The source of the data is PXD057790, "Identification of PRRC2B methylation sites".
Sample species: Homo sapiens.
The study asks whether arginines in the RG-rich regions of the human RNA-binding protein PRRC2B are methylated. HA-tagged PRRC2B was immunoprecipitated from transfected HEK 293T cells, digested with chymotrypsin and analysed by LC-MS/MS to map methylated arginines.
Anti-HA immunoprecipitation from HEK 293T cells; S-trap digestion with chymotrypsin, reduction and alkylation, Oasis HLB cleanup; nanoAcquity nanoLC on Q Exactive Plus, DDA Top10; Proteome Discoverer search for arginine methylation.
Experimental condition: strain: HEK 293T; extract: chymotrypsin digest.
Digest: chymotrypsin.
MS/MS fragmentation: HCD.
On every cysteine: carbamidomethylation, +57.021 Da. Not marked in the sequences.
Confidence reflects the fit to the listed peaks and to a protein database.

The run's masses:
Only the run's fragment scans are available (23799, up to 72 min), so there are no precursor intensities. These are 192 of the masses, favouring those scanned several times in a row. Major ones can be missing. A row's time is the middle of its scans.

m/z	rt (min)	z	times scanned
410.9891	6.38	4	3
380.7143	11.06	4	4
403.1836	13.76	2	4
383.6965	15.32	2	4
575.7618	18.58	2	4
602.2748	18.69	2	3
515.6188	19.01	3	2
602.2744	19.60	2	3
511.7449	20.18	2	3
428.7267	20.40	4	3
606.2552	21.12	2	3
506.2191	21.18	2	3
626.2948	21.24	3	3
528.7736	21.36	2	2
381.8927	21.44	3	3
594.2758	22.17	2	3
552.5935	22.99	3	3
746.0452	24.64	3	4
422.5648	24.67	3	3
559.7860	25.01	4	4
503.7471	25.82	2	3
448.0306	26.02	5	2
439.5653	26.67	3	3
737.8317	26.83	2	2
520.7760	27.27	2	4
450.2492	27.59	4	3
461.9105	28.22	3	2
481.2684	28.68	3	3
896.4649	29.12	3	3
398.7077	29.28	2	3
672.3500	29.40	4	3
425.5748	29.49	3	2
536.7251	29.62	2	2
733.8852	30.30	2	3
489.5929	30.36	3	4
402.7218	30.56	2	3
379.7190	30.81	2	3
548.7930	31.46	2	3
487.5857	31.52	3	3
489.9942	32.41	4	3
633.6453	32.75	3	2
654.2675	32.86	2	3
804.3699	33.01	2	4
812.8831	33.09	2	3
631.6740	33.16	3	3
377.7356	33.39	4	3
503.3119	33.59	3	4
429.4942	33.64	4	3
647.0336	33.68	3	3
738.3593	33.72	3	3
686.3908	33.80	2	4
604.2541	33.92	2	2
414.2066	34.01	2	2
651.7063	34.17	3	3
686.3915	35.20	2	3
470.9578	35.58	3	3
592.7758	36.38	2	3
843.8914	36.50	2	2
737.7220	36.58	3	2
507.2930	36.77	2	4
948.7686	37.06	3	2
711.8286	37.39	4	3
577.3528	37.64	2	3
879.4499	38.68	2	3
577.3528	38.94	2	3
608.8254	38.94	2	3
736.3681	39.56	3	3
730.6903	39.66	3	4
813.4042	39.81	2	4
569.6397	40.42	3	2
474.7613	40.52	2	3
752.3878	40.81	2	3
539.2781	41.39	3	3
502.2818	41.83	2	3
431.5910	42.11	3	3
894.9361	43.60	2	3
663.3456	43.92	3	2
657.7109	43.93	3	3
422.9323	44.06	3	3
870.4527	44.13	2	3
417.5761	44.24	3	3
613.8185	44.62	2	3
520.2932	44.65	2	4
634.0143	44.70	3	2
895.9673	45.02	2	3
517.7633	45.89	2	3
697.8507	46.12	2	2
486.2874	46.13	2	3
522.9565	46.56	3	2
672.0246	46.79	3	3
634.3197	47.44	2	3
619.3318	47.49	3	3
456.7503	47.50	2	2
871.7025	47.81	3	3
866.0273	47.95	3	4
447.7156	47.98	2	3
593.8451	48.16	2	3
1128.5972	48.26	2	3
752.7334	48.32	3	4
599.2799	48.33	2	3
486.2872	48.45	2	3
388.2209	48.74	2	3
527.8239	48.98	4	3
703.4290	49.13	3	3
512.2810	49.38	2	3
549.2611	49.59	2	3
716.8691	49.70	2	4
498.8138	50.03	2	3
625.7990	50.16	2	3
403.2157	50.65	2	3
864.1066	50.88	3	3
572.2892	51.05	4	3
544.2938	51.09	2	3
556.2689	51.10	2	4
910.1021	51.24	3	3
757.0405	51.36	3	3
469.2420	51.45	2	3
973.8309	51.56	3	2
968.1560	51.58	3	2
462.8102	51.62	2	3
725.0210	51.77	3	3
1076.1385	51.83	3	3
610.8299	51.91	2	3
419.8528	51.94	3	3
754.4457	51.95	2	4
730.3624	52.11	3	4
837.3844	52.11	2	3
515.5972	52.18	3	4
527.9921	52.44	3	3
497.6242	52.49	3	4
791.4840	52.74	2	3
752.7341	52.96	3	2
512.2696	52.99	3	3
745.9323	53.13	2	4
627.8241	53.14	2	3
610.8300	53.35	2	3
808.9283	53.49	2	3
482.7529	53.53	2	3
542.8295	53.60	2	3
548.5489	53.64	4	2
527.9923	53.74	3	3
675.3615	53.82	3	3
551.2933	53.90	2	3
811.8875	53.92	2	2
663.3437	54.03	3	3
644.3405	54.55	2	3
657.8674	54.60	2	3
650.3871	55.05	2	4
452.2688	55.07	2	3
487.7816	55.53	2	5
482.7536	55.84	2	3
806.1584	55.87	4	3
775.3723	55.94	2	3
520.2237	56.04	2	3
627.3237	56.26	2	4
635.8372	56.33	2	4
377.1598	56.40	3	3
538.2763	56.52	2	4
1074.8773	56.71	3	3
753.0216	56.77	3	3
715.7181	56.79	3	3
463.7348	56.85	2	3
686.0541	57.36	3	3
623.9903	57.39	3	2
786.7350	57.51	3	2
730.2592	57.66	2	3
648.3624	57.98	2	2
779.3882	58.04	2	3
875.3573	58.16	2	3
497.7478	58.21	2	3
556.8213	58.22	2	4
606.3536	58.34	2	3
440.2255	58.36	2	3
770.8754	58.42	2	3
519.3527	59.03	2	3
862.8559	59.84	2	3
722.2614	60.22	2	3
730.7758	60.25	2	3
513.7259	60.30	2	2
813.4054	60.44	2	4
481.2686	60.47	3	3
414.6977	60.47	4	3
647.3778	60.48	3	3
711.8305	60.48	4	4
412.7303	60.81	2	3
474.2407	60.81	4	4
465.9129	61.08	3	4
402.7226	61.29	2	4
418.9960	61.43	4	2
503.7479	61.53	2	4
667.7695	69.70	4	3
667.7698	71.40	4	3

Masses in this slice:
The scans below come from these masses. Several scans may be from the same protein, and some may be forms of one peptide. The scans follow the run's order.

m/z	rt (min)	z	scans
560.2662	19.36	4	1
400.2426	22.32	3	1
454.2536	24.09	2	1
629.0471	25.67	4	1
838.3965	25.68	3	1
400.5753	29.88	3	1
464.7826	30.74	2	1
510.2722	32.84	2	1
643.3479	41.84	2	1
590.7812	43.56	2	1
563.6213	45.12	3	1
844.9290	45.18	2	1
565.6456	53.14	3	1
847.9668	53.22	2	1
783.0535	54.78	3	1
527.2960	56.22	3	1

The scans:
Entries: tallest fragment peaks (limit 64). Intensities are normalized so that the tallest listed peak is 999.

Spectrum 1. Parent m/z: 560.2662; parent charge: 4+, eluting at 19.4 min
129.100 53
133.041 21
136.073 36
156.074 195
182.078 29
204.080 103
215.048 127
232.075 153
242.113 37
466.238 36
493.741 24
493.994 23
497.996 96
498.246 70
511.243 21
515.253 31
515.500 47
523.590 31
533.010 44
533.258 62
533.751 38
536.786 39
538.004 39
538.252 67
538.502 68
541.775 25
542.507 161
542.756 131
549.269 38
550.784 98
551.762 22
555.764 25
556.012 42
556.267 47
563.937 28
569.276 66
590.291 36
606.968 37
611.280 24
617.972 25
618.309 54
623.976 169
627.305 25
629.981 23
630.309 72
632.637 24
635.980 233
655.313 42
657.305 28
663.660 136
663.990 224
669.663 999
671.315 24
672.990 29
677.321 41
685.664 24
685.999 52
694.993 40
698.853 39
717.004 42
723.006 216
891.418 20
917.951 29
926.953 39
Top hit: ACTSIHGDRSQRDREEALH
Probability: 0.99
Explained peaks: 156.074 is y1+, 204.080 is a2+, 232.075 is b2+, 466.238 is y11+++, 523.590 is y13+++, 542.507 is y18++++, 542.756 is y18++++ 13C, 555.764 is prec-H2O++++, 556.012 is prec-NH3++++, 556.267 is prec-NH3++++ 13C, 569.276 is y14+++, 606.968 is y15+++, 635.980 is y16+++, 657.305 is b17+++, 669.663 is y17+++, 694.993 is b18+++, 698.853 is y11++, 723.006 is y18+++

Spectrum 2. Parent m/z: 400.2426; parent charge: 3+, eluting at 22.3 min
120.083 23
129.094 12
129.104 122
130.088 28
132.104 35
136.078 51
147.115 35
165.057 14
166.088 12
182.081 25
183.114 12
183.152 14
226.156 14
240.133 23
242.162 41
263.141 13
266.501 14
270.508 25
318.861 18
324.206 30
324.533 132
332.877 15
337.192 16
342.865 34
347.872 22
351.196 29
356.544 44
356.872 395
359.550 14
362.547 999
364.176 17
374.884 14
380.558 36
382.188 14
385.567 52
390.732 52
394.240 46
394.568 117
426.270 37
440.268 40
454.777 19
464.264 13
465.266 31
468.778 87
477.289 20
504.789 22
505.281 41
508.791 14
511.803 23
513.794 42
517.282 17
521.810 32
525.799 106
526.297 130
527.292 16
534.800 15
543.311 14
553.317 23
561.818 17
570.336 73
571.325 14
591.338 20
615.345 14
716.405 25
Top hit: RIGRTGRVGNL
Probability: 0.99
Explained peaks: 132.104 is y1+, 242.162 is b4++, 390.732 is b7-NH3++, 394.240 is prec-H2O+++, 394.568 is prec-NH3+++, 440.268 is b8-NH3++, 465.266 is y9++, 468.778 is b9-NH3++, 477.289 is b9++, 521.810 is y10++, 525.799 is b10-NH3++, 526.297 is b10-NH3++ 13C, 615.345 is y6+, 716.405 is y7+

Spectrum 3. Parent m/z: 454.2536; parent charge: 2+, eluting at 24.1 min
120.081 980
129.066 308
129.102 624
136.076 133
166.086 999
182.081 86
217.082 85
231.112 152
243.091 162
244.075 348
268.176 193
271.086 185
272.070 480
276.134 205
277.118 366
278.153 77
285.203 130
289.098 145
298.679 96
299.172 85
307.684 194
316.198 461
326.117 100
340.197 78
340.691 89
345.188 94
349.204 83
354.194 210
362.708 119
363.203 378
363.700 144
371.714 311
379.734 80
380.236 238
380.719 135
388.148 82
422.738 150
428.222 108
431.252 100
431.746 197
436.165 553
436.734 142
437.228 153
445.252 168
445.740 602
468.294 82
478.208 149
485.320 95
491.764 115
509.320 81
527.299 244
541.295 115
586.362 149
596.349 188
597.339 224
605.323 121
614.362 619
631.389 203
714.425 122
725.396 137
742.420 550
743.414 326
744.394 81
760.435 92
Top hit: KRISEQF
Probability: 0.95
Explained peaks: 120.081 is imm. F, 166.086 is y1+, 217.082 is internal SE, 268.176 is b2-NH3+, 276.134 is y2-H2O+, 277.118 is y2-NH3+, 285.203 is b2+, 298.679 is b5-H2O++, 299.172 is b5-NH3++, 307.684 is b5++, 362.708 is b6-H2O++, 363.203 is b6-NH3++, 371.714 is b6++, 445.252 is prec-H2O++, 445.740 is prec-NH3++, 468.294 is b4-NH3+, 485.320 is b4+, 586.362 is a5+, 596.349 is b5-H2O+, 597.339 is b5-NH3+, 614.362 is b5+, 714.425 is a6+, 725.396 is b6-NH3+, 742.420 is b6+

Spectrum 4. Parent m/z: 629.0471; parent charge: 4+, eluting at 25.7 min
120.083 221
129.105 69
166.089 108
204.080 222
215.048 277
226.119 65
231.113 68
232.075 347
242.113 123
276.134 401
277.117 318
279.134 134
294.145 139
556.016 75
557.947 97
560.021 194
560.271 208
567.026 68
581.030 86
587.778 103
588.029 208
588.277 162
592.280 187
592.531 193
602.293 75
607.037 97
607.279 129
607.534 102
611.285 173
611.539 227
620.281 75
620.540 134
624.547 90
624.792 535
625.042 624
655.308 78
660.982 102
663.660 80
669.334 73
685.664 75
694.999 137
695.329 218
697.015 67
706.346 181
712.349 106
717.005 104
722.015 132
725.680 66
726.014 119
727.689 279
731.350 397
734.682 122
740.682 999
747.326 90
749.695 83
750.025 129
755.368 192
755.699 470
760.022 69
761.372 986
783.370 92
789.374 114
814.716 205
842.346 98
Relative to scan 1, this peptide measures about 275.12 Da heavier. Recurring here: that scan's b2+ and b18+++. Shifted by that mass, divided by the ion's charge: that scan's y11+++ to 557.947 (y13+++ here), y14+++ to 660.982 (y16+++ here), y16+++ to 727.689 (y18+++ here), y17+++ to 761.372 (y19+++ here), y18+++ to 814.716 (y20+++ here).
Top hit: ACTSIHGDRSQRDREEALHQF
Probability: 0.90
Explained peaks: 120.083 is imm. F, 204.080 is a2+, 232.075 is b2+, 276.134 is y2-H2O+, 277.117 is y2-NH3+, 294.145 is y2+, 557.947 is y13+++, 607.279 is b11++, 611.285 is y20++++, 611.539 is y20++++ 13C, 624.547 is prec-H2O++++, 624.792 is prec-NH3++++, 625.042 is prec-NH3++++ 13C, 660.982 is y16+++, 694.999 is b18+++, 695.329 is b18+++ 13C, 706.346 is y11-NH3++, 727.689 is y18+++, 740.682 is b19+++, 761.372 is y19+++, 783.370 is b20+++, 814.716 is y20+++, 842.346 is b8+

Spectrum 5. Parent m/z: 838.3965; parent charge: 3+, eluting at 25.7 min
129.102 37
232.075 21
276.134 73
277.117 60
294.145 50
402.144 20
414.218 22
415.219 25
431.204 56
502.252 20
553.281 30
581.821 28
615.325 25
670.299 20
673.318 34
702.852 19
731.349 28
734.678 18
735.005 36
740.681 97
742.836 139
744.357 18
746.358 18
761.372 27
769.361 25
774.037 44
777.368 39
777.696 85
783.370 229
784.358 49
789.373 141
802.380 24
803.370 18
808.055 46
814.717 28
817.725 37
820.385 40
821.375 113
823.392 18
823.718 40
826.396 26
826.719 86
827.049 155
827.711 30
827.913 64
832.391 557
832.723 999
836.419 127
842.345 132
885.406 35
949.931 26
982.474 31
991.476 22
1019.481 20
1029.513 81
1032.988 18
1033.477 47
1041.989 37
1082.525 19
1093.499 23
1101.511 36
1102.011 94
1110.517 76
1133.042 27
Same neutral mass as scan 4, at another charge and at about the same time. Shared peaks include scan 4's b2+, b8+, y2+, y19+++ and y20+++.
Top hit: ACTSIHGDRSQRDREEALHQF
Probability: 0.90
Explained peaks: 232.075 is b2+, 276.134 is y2-H2O+, 277.117 is y2-NH3+, 294.145 is y2+, 402.144 is b4-H2O+, 431.204 is y3+, 615.325 is y5+, 670.299 is b6+, 742.836 is b13++, 761.372 is y19+++, 814.717 is y20+++, 827.913 is y13-NH3++, 832.391 is prec-H2O+++, 832.723 is prec-NH3+++, 836.419 is y13++, 842.345 is b8+, 885.406 is b15++, 949.931 is b16++, 1029.513 is y8+, 1032.988 is b18-H2O++, 1033.477 is b18-NH3++, 1041.989 is b18++, 1082.525 is y18-NH3++, 1101.511 is b19-H2O++, 1102.011 is b19-NH3++, 1110.517 is b19++, 1133.042 is y19-NH3++

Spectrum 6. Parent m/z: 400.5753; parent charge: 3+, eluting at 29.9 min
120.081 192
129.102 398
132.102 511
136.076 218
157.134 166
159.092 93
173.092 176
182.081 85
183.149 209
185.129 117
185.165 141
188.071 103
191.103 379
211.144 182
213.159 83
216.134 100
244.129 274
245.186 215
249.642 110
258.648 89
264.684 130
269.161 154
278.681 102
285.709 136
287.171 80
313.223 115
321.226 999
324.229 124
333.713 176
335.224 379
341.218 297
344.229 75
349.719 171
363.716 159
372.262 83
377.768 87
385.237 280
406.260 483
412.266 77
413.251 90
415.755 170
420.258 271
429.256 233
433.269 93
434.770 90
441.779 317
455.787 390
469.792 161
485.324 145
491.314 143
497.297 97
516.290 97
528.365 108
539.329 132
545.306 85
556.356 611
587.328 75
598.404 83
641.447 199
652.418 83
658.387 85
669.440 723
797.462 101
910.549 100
Top hit: RSGKSPILVATA
Probability: 0.99
Explained peaks: 173.092 is y2-H2O+, 191.103 is y2+, 244.129 is y3-H2O+, 249.642 is b5-H2O++, 258.648 is b5++, 363.716 is b7++, 420.258 is b8++, 429.256 is b4+, 469.792 is b9++, 516.290 is b5+

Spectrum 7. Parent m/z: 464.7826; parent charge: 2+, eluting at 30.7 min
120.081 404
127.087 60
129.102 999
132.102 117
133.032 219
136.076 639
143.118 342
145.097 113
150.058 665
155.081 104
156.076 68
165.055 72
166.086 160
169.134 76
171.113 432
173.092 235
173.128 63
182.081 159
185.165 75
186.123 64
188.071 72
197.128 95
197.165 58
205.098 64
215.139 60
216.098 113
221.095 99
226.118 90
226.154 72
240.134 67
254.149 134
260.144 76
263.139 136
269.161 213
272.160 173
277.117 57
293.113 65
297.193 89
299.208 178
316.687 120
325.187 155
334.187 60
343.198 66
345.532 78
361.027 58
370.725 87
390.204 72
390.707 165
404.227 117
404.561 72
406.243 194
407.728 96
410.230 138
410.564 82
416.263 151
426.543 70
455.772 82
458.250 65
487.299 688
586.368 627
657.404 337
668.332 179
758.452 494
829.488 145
Top hit: VATAVAARGL
Probability: 0.99
Explained peaks: 132.102 is y1+, 143.118 is a2+, 171.113 is b2+, 254.149 is b3-H2O+, 272.160 is b3+, 325.187 is b4-H2O+, 343.198 is b4+, 370.725 is b8++, 406.243 is y9-H2O++, 416.263 is y4+, 455.772 is prec-H2O++, 487.299 is y5+, 586.368 is y6+, 657.404 is y7+, 758.452 is y8+, 829.488 is y9+

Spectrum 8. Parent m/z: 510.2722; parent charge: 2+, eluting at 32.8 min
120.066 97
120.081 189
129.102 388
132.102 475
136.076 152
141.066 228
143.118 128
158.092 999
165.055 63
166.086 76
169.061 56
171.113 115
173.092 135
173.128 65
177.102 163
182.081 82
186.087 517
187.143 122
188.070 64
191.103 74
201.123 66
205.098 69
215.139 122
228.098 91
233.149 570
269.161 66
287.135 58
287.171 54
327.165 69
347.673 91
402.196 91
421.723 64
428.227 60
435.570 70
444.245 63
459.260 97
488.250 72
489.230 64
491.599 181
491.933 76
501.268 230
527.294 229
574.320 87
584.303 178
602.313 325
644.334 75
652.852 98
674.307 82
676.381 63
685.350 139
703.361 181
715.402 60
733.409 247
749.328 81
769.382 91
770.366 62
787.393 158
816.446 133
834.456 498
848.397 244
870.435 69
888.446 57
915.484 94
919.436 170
Top hit: NATGKDSLTL
Probability: 0.98
Explained peaks: 132.102 is y1+, 158.092 is a2+, 169.061 is b2-NH3+, 173.092 is internal AT, 173.128 is internal SL-CO, 186.087 is b2+, 201.123 is internal SL, 215.139 is y2-H2O+, 233.149 is y2+, 269.161 is internal TGK-H2O, 287.135 is b3+, 287.171 is internal TGK, 402.196 is internal TGKD, 444.245 is y9-H2O++, 501.268 is prec-H2O++, 674.307 is b7+, 676.381 is y6+, 715.402 is y7-H2O+, 733.409 is y7+, 769.382 is b8-H2O+, 770.366 is b8-NH3+, 787.393 is b8+, 816.446 is y8-H2O+, 834.456 is y8+, 870.435 is b9-H2O+, 888.446 is b9+

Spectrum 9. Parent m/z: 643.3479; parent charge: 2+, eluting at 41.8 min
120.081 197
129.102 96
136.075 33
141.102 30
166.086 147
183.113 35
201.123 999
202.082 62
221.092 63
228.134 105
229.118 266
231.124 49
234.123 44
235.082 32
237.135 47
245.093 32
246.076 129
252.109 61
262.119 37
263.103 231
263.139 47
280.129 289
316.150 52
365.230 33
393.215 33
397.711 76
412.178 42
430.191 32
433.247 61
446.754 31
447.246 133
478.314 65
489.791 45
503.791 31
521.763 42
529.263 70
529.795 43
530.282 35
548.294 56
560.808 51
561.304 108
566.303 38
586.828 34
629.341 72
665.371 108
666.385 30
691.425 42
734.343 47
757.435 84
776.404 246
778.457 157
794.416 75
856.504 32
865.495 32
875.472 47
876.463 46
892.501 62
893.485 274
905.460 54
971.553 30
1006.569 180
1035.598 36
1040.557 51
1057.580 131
Top hit: DISNVKHVINF
Probability: 0.99
Explained peaks: 120.081 is imm. F, 166.086 is y1+, 201.123 is a2+, 202.082 is internal SN, 228.134 is internal IN, 229.118 is b2+, 237.135 is internal HV, 262.119 is y2-H2O+, 263.103 is y2-NH3+, 280.129 is y2+, 316.150 is b3+, 365.230 is internal VKH, 393.215 is y3+, 397.711 is b7++, 412.178 is b4-H2O+, 430.191 is b4+, 447.246 is b8++, 478.314 is internal KHVI, 503.791 is b9++, 529.263 is b5+, 560.808 is b10++, 629.341 is y5+, 757.435 is y6+, 776.404 is b7-H2O+, 794.416 is b7+, 856.504 is y7+, 875.472 is b8-H2O+, 876.463 is b8-NH3+, 893.485 is b8+, 1006.569 is b9+, 1040.557 is y9-NH3+, 1057.580 is y9+

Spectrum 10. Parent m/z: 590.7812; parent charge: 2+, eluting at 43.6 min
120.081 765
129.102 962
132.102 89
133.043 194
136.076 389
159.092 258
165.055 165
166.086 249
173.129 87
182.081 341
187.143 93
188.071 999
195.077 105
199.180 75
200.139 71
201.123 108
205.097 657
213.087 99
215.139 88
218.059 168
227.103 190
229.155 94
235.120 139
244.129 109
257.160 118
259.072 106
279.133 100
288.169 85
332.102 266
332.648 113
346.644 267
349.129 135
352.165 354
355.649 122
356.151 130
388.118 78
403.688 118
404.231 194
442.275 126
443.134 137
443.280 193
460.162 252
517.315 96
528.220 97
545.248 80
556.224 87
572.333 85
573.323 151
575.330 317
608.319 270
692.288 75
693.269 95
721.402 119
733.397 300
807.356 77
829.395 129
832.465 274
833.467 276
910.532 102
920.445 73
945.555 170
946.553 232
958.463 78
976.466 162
Top hit: CGNQIGAKFW
Probability: 0.99
Explained peaks: 120.081 is imm. F, 133.043 is a1+, 159.092 is imm. W, 205.097 is y1+, 218.059 is b2+, 257.160 is internal GAK, 332.102 is b3+, 352.165 is y2+, 404.231 is internal GAKF, 443.134 is b4-NH3+, 460.162 is b4+, 556.224 is b5-NH3+, 608.319 is y5+, 721.402 is y6+, 829.395 is b8+, 958.463 is b9-H2O+, 976.466 is b9+

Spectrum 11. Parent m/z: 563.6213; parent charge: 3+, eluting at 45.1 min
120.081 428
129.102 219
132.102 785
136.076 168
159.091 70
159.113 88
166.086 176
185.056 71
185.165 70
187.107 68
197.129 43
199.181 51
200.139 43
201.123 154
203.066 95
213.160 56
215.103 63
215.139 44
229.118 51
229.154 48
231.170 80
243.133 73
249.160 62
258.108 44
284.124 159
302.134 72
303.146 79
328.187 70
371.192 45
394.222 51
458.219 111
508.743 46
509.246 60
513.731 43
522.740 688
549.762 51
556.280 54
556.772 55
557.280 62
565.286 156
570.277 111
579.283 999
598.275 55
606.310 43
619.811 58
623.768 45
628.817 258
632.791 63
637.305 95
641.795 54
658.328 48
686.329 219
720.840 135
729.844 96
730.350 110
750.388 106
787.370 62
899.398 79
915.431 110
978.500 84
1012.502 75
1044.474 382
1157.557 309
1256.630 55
Top hit: AKGHYTEGAELVDSVL
Probability: 0.99
Explained peaks: 120.081 is b3-H2O++, 132.102 is y1+, 136.076 is imm. Y, 159.113 is internal SV-CO, 185.056 is internal DS-H2O, 187.107 is internal SV, 200.139 is b2+, 203.066 is internal DS, 213.160 is y2-H2O+, 215.103 is internal VD, 215.139 is internal EL-CO, 231.170 is y2+, 243.133 is internal EL, 258.108 is internal EGA, 284.124 is internal VDS-H2O, 302.134 is internal VDS, 328.187 is internal LVD, 371.192 is internal GAEL, 394.222 is b4+, 458.219 is b9++, 513.731 is b10-H2O++, 522.740 is b10++, 557.280 is b5+, 570.277 is b11-H2O++, 579.283 is b11++, 619.811 is b12-H2O++, 628.817 is b12++, 658.328 is b6+, 686.329 is b13++, 720.840 is b14-H2O++, 729.844 is b14++, 730.350 is b14++ 13C, 787.370 is b7+, 915.431 is b9+, 1044.474 is b10+, 1157.557 is b11+, 1256.630 is b12+

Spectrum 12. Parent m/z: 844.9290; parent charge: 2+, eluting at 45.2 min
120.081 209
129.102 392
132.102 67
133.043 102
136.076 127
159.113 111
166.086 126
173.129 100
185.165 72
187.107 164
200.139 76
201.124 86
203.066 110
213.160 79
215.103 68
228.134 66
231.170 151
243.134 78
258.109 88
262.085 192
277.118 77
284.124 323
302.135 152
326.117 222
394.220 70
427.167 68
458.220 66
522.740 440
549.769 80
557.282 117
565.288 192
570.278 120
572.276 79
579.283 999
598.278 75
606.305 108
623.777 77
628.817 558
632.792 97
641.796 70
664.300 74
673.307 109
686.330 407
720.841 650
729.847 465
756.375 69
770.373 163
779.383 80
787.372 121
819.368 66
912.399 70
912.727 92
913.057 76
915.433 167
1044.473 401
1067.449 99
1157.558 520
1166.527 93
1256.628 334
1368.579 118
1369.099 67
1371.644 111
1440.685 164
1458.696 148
The same neutral mass as scan 11, in a different charge state and at about the same time. Recurring here: scan 11's b11+, b11++, b12+, b12++, b13++, b14++, y1+ and y2+.
Top hit: AKGHYTEGAELVDSVL
Probability: 0.99
Explained peaks: 132.102 is y1+, 136.076 is imm. Y, 159.113 is internal SV-CO, 187.107 is internal SV, 200.139 is b2+, 203.066 is internal DS, 213.160 is y2-H2O+, 215.103 is internal VD, 231.170 is y2+, 243.134 is internal EL, 258.109 is internal EGA, 284.124 is internal VDS-H2O, 302.135 is internal VDS, 394.220 is b4+, 458.220 is b9++, 522.740 is b10++, 557.282 is b5+, 570.278 is b11-H2O++, 579.283 is b11++, 628.817 is b12++, 686.330 is b13++, 720.841 is b14-H2O++, 729.847 is b14++, 770.373 is b15-H2O++, 779.383 is b15++, 787.372 is b7+, 915.433 is b9+, 1044.473 is b10+, 1157.558 is b11+, 1256.628 is b12+, 1371.644 is b13+, 1440.685 is b14-H2O+, 1458.696 is b14+

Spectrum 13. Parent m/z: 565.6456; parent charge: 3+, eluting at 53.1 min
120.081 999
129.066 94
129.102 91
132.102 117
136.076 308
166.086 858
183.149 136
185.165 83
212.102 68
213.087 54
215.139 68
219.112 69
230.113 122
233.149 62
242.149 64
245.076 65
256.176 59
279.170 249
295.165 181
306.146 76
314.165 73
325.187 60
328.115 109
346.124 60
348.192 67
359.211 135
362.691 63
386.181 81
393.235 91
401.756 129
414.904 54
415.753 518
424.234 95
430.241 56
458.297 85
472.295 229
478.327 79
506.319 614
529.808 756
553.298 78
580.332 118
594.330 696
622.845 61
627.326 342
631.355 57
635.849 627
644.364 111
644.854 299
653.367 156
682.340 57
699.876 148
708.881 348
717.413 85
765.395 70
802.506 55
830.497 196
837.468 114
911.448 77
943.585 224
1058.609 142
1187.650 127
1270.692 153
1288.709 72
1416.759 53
Top hit: VRHLPNLLDETQIF
Probability: 0.99
Explained peaks: 120.081 is b2-NH3++, 166.086 is y1+, 212.102 is internal PN, 230.113 is internal TQ, 242.149 is internal QI, 245.076 is internal DE, 256.176 is b2+, 279.170 is y2+, 325.187 is internal LPN, 328.115 is internal DET-H2O, 346.124 is internal DET, 359.211 is b6++, 393.235 is b3+, 415.753 is b7++, 472.295 is b8++, 478.327 is a4+, 506.319 is b4+, 529.808 is b9++, 553.298 is internal PNLLD, 594.330 is b10++, 635.849 is b11-H2O++, 644.854 is b11++, 682.340 is internal PNLLDE, 699.876 is b12-H2O++, 708.881 is b12++, 717.413 is b6+, 802.506 is a7+, 830.497 is b7+, 943.585 is b8+, 1058.609 is b9+, 1187.650 is b10+, 1270.692 is b11-H2O+, 1288.709 is b11+, 1416.759 is b12+

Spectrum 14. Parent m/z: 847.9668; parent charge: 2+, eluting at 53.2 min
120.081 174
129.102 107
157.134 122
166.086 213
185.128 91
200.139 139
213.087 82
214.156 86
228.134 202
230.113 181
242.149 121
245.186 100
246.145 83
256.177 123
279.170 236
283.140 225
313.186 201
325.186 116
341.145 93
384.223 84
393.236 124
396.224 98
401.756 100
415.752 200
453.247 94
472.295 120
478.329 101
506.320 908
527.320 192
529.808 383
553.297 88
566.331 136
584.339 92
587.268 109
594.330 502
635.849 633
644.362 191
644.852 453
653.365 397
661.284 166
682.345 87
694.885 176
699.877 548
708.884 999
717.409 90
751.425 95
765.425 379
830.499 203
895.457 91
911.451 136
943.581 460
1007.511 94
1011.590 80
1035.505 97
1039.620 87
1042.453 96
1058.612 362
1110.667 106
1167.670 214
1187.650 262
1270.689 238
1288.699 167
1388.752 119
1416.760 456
Same neutral mass as scan 13, at another charge and at about the same time. Recurring here: that scan's b10+, b10++, b11+, b11++, b12+, b12++, y1+ and y2+.
Top hit: VRHLPNLLDETQIF
Probability: 0.99
Explained peaks: 120.081 is imm. F, 166.086 is y1+, 200.139 is internal NL-CO, 214.156 is internal QI-CO, 228.134 is internal NL, 230.113 is internal TQ, 242.149 is internal QI, 256.177 is b2+, 279.170 is y2+, 325.186 is internal LPN, 393.236 is b3+, 415.752 is b7++, 472.295 is b8++, 506.320 is b4+, 529.808 is b9++, 553.297 is internal PNLLD, 594.330 is b10++, 635.849 is b11-H2O++, 644.852 is b11++, 682.345 is internal PNLLDE, 699.877 is b12-H2O++, 708.884 is b12++, 717.409 is b6+, 765.425 is b13++, 830.499 is b7+, 943.581 is b8+, 1058.612 is b9+, 1187.650 is b10+, 1270.689 is b11-H2O+, 1288.699 is b11+, 1416.760 is b12+

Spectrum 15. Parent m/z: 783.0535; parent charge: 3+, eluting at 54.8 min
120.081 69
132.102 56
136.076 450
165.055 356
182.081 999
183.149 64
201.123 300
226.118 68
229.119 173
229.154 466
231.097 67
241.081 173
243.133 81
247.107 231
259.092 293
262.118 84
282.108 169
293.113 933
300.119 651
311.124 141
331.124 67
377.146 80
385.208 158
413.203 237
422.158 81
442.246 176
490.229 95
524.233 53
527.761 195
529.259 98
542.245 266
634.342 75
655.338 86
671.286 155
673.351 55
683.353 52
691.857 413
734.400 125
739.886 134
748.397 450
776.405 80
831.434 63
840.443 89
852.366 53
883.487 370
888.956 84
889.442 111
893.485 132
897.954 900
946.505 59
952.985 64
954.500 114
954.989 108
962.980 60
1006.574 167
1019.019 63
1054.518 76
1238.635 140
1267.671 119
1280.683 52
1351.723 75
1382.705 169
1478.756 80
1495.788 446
Relative to scan 9, the neutral mass is about 1061.46 Da heavier. Shared peaks include scan 9's b2+, b5+, b8+ and b9+.
Top hit: DISNVKHVINFDLPSDIEEY
Probability: 0.99
Explained peaks: 120.081 is imm. F, 136.076 is imm. Y, 182.081 is y1+, 201.123 is a2+, 229.119 is b2+, 231.097 is internal EE-CO, 241.081 is internal EE-H2O, 243.133 is internal IE, 259.092 is internal EE, 262.118 is internal NF, 282.108 is internal PSD-H2O, 293.113 is y2-H2O+, 300.119 is internal PSD, 311.124 is y2+, 377.146 is internal NFD, 413.203 is internal DLPS, 422.158 is y3-H2O+, 490.229 is internal INFD, 529.259 is b5+, 542.245 is internal PSDIE, 634.342 is b11++, 671.286 is internal PSDIEE, 691.857 is b12++, 739.886 is b13-NH3++, 748.397 is b13++, 776.405 is b7-H2O+, 831.434 is b15-H2O++, 840.443 is b15++, 852.366 is y7+, 888.956 is b16-H2O++, 889.442 is b16-NH3++, 893.485 is b8+, 897.954 is b16++, 954.500 is b17++, 1006.574 is b9+, 1019.019 is b18++, 1267.671 is b11+, 1382.705 is b12+, 1478.756 is b13-NH3+, 1495.788 is b13+
Probable co-eluting peptide: IAPELRLQSDDILPLGKDSGPL, 3+, precursor 783.10. Ions: 132.102 is y1+, 229.154 is y2+, 673.351 is y7+, 883.487 is y9+, 1238.635 is b11+, 1351.723 is b12+

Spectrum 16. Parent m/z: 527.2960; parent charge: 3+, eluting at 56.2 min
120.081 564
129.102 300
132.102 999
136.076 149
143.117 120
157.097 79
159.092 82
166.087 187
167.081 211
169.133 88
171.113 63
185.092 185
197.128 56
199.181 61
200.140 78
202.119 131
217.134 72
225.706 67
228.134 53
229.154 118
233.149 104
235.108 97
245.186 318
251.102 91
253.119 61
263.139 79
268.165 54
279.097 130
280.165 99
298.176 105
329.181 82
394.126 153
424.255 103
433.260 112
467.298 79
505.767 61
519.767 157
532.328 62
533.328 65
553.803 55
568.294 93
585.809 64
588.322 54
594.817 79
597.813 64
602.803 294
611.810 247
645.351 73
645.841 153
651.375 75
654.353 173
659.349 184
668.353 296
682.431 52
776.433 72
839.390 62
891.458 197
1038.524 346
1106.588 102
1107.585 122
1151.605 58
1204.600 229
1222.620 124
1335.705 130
Top hit: AKKGIDYDFPSLIL
Probability: 0.99
Explained peaks: 120.081 is imm. F, 132.102 is y1+, 136.076 is imm. Y, 143.117 is internal GI-CO, 157.097 is internal PS-CO, 167.081 is internal PS-H2O, 171.113 is internal GI, 185.092 is internal PS, 200.140 is b2+, 245.186 is y2+, 251.102 is internal DY-CO, 279.097 is internal DY, 280.165 is internal PSL-H2O, 298.176 is internal PSL, 394.126 is internal DYD, 519.767 is b9++, 568.294 is b10++, 602.803 is b11-H2O++, 611.810 is b11++, 659.349 is b12-H2O++, 668.353 is b12++, 776.433 is b7+, 891.458 is b8+, 1038.524 is b9+, 1204.600 is b11-H2O+, 1222.620 is b11+, 1335.705 is b12+

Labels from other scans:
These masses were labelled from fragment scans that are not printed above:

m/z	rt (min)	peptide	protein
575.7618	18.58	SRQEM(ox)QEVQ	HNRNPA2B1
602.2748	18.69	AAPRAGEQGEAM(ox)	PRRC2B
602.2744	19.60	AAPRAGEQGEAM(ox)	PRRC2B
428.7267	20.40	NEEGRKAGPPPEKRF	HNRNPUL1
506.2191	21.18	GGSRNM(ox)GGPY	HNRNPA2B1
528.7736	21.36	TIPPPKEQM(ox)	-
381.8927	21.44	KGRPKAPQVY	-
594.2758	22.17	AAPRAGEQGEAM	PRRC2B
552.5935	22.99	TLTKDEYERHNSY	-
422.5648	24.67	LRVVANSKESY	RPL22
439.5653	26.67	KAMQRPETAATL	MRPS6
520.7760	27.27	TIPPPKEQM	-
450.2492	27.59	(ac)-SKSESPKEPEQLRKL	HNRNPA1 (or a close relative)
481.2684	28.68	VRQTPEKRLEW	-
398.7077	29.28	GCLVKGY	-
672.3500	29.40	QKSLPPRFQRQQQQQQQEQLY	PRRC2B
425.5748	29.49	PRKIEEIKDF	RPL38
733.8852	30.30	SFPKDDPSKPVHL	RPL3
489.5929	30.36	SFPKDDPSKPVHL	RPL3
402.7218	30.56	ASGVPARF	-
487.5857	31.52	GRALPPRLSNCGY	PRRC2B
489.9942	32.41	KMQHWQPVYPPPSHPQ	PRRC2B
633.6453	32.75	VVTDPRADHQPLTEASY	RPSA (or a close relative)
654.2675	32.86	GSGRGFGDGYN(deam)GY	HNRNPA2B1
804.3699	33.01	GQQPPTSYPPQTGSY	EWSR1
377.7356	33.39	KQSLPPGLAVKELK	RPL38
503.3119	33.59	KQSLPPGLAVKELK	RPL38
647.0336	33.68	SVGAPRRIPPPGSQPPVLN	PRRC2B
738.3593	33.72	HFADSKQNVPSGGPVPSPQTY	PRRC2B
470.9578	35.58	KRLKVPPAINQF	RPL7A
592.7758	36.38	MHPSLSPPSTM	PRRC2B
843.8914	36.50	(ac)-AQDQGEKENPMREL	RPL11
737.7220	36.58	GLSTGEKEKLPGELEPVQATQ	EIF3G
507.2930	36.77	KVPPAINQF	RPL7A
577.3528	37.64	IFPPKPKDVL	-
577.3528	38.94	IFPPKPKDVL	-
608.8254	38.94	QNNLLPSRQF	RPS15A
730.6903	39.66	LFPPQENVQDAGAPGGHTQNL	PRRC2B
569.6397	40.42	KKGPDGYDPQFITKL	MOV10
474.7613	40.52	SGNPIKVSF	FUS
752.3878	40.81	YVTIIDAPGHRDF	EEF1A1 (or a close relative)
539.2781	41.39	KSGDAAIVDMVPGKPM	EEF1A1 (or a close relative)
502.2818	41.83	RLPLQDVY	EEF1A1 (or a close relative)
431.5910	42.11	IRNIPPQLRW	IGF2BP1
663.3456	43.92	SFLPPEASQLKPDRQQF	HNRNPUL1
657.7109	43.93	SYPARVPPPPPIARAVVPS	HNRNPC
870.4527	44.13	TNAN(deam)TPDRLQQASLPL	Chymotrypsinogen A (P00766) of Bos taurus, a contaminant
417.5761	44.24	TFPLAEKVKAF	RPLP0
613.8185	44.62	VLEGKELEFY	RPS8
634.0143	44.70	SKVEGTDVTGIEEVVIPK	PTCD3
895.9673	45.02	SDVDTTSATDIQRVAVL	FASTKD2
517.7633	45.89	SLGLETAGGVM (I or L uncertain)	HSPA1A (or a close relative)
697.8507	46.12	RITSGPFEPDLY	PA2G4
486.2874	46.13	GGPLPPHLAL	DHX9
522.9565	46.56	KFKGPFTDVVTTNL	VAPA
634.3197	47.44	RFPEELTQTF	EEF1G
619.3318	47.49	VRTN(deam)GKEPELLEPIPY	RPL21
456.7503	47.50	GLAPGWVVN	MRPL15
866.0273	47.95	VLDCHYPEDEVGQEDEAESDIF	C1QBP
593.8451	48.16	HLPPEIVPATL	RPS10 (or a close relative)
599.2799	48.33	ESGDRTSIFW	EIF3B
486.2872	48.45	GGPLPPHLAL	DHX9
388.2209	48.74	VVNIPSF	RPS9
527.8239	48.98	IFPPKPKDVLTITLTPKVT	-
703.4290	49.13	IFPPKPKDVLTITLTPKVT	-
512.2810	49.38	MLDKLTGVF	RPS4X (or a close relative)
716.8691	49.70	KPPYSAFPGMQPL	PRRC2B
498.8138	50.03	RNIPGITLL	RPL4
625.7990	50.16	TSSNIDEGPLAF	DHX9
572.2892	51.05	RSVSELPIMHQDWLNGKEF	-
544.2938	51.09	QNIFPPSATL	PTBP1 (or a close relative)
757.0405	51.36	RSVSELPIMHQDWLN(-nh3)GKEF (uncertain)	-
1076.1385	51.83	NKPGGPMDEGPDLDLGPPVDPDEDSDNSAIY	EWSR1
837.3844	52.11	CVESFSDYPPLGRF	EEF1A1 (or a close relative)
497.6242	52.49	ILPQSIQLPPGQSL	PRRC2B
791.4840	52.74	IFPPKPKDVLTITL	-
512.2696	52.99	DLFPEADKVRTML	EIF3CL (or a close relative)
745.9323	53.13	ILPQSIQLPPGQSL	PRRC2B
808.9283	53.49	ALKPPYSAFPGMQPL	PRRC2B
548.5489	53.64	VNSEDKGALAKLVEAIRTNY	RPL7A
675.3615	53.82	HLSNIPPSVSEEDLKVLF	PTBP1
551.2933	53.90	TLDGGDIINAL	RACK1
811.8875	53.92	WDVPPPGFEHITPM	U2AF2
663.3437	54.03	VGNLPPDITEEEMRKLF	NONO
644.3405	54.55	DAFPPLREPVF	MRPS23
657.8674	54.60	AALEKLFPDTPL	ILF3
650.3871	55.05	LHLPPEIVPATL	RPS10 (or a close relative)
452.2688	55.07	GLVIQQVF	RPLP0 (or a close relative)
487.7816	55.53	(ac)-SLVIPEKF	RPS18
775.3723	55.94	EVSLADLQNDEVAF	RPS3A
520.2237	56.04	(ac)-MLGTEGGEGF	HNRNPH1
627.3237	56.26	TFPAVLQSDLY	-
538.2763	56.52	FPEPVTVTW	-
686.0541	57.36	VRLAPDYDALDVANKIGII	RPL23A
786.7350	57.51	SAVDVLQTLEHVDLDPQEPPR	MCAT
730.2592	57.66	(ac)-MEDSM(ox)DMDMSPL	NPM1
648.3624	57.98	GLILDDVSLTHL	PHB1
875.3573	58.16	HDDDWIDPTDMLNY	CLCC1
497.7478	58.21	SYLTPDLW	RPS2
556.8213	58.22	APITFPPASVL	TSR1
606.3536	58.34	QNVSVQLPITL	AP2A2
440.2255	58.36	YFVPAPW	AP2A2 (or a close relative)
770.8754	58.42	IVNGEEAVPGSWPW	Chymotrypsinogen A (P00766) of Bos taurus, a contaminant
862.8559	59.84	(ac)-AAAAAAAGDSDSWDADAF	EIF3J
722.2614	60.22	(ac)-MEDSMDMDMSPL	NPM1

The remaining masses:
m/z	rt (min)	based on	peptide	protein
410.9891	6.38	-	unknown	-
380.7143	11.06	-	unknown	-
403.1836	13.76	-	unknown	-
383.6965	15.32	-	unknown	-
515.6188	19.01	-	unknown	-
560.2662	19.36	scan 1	ACTSIHGDRSQRDREEALH	DDX3X (or a close relative)
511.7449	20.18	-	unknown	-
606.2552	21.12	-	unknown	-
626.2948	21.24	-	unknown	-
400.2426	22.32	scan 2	RIGRTGRVGNL	DDX3X (or a close relative)
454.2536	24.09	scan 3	KRISEQF	TUBB4B (or a close relative)
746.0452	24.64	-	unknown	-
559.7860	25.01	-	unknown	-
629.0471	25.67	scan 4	ACTSIHGDRSQRDREEALHQF	DDX3X (or a close relative)
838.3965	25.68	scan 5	ACTSIHGDRSQRDREEALHQF	DDX3X (or a close relative)
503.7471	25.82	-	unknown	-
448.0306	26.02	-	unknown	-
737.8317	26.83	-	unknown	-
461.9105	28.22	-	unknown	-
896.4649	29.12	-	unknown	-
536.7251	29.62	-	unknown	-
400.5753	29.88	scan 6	RSGKSPILVATA	DDX3X (or a close relative)
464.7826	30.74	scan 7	VATAVAARGL	DDX3X (or a close relative)
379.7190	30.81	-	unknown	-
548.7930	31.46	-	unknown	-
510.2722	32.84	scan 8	NATGKDSLTL	DDX3X
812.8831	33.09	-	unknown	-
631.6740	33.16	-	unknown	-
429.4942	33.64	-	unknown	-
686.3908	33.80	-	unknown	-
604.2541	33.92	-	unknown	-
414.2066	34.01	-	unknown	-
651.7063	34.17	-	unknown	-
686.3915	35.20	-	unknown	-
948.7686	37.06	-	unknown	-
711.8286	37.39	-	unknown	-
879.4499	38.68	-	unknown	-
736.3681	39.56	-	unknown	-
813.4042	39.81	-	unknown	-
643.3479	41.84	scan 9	DISNVKHVINF	DDX3X
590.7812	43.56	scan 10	CGNQIGAKFW	TUBB4B (or a close relative)
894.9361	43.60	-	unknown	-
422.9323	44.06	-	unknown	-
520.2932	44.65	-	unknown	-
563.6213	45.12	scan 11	AKGHYTEGAELVDSVL	TUBB4B (or a close relative)
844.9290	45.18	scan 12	AKGHYTEGAELVDSVL	TUBB4B (or a close relative)
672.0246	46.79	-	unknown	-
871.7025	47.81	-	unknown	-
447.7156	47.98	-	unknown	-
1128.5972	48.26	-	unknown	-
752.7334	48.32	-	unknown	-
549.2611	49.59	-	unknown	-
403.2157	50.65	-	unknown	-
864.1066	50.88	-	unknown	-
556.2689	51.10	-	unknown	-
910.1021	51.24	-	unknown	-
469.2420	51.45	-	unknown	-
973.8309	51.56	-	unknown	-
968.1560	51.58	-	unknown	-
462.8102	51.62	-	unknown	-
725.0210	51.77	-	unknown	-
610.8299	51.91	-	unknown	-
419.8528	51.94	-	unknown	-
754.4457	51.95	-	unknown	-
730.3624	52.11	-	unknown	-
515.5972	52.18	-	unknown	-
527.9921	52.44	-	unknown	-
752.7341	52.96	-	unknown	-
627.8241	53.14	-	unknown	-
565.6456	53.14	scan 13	VRHLPNLLDETQIF	NIFK
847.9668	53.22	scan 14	VRHLPNLLDETQIF	NIFK
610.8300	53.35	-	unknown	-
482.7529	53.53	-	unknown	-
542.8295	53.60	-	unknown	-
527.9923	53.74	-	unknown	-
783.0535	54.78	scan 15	DISNVKHVINFDLPSDIEEY	DDX3X
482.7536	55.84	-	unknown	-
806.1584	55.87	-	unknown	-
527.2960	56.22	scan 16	AKKGIDYDFPSLIL	NIFK
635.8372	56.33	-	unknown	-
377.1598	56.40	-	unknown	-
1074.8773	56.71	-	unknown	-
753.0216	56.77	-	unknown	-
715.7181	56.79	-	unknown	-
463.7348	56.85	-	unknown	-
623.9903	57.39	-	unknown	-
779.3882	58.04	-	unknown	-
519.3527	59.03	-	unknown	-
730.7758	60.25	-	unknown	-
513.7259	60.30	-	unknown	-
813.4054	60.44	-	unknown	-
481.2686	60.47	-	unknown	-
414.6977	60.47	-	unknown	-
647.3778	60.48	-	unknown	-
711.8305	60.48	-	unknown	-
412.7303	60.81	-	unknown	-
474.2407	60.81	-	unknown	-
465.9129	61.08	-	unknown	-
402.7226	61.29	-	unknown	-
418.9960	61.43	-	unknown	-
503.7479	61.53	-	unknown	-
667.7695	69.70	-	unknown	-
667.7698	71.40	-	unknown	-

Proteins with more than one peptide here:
- Scans 1, 2, 4, 5, 6, 7, 8, 9 and 15: 8 peptides of ATP-dependent RNA helicase DDX3X (DDX3X, O00571). These scans cover residues 436-445, 467-525 and 528-538 of its 662 residues. 5 of the peptides could also come from a close relative.
- Scans 3, 10, 11 and 12: 3 peptides of Tubulin beta-4B chain (TUBB4B, P68371). These scans cover residues 12-21, 102-117 and 379-385 of its 445 residues. Each could also come from a close relative.
- Scans 13, 14 and 16: 2 peptides of MKI67 FHA domain-interacting nucleolar phosphoprotein (NIFK, Q9BYG3). These scans cover residues 49-62 and 177-190 of its 293 residues.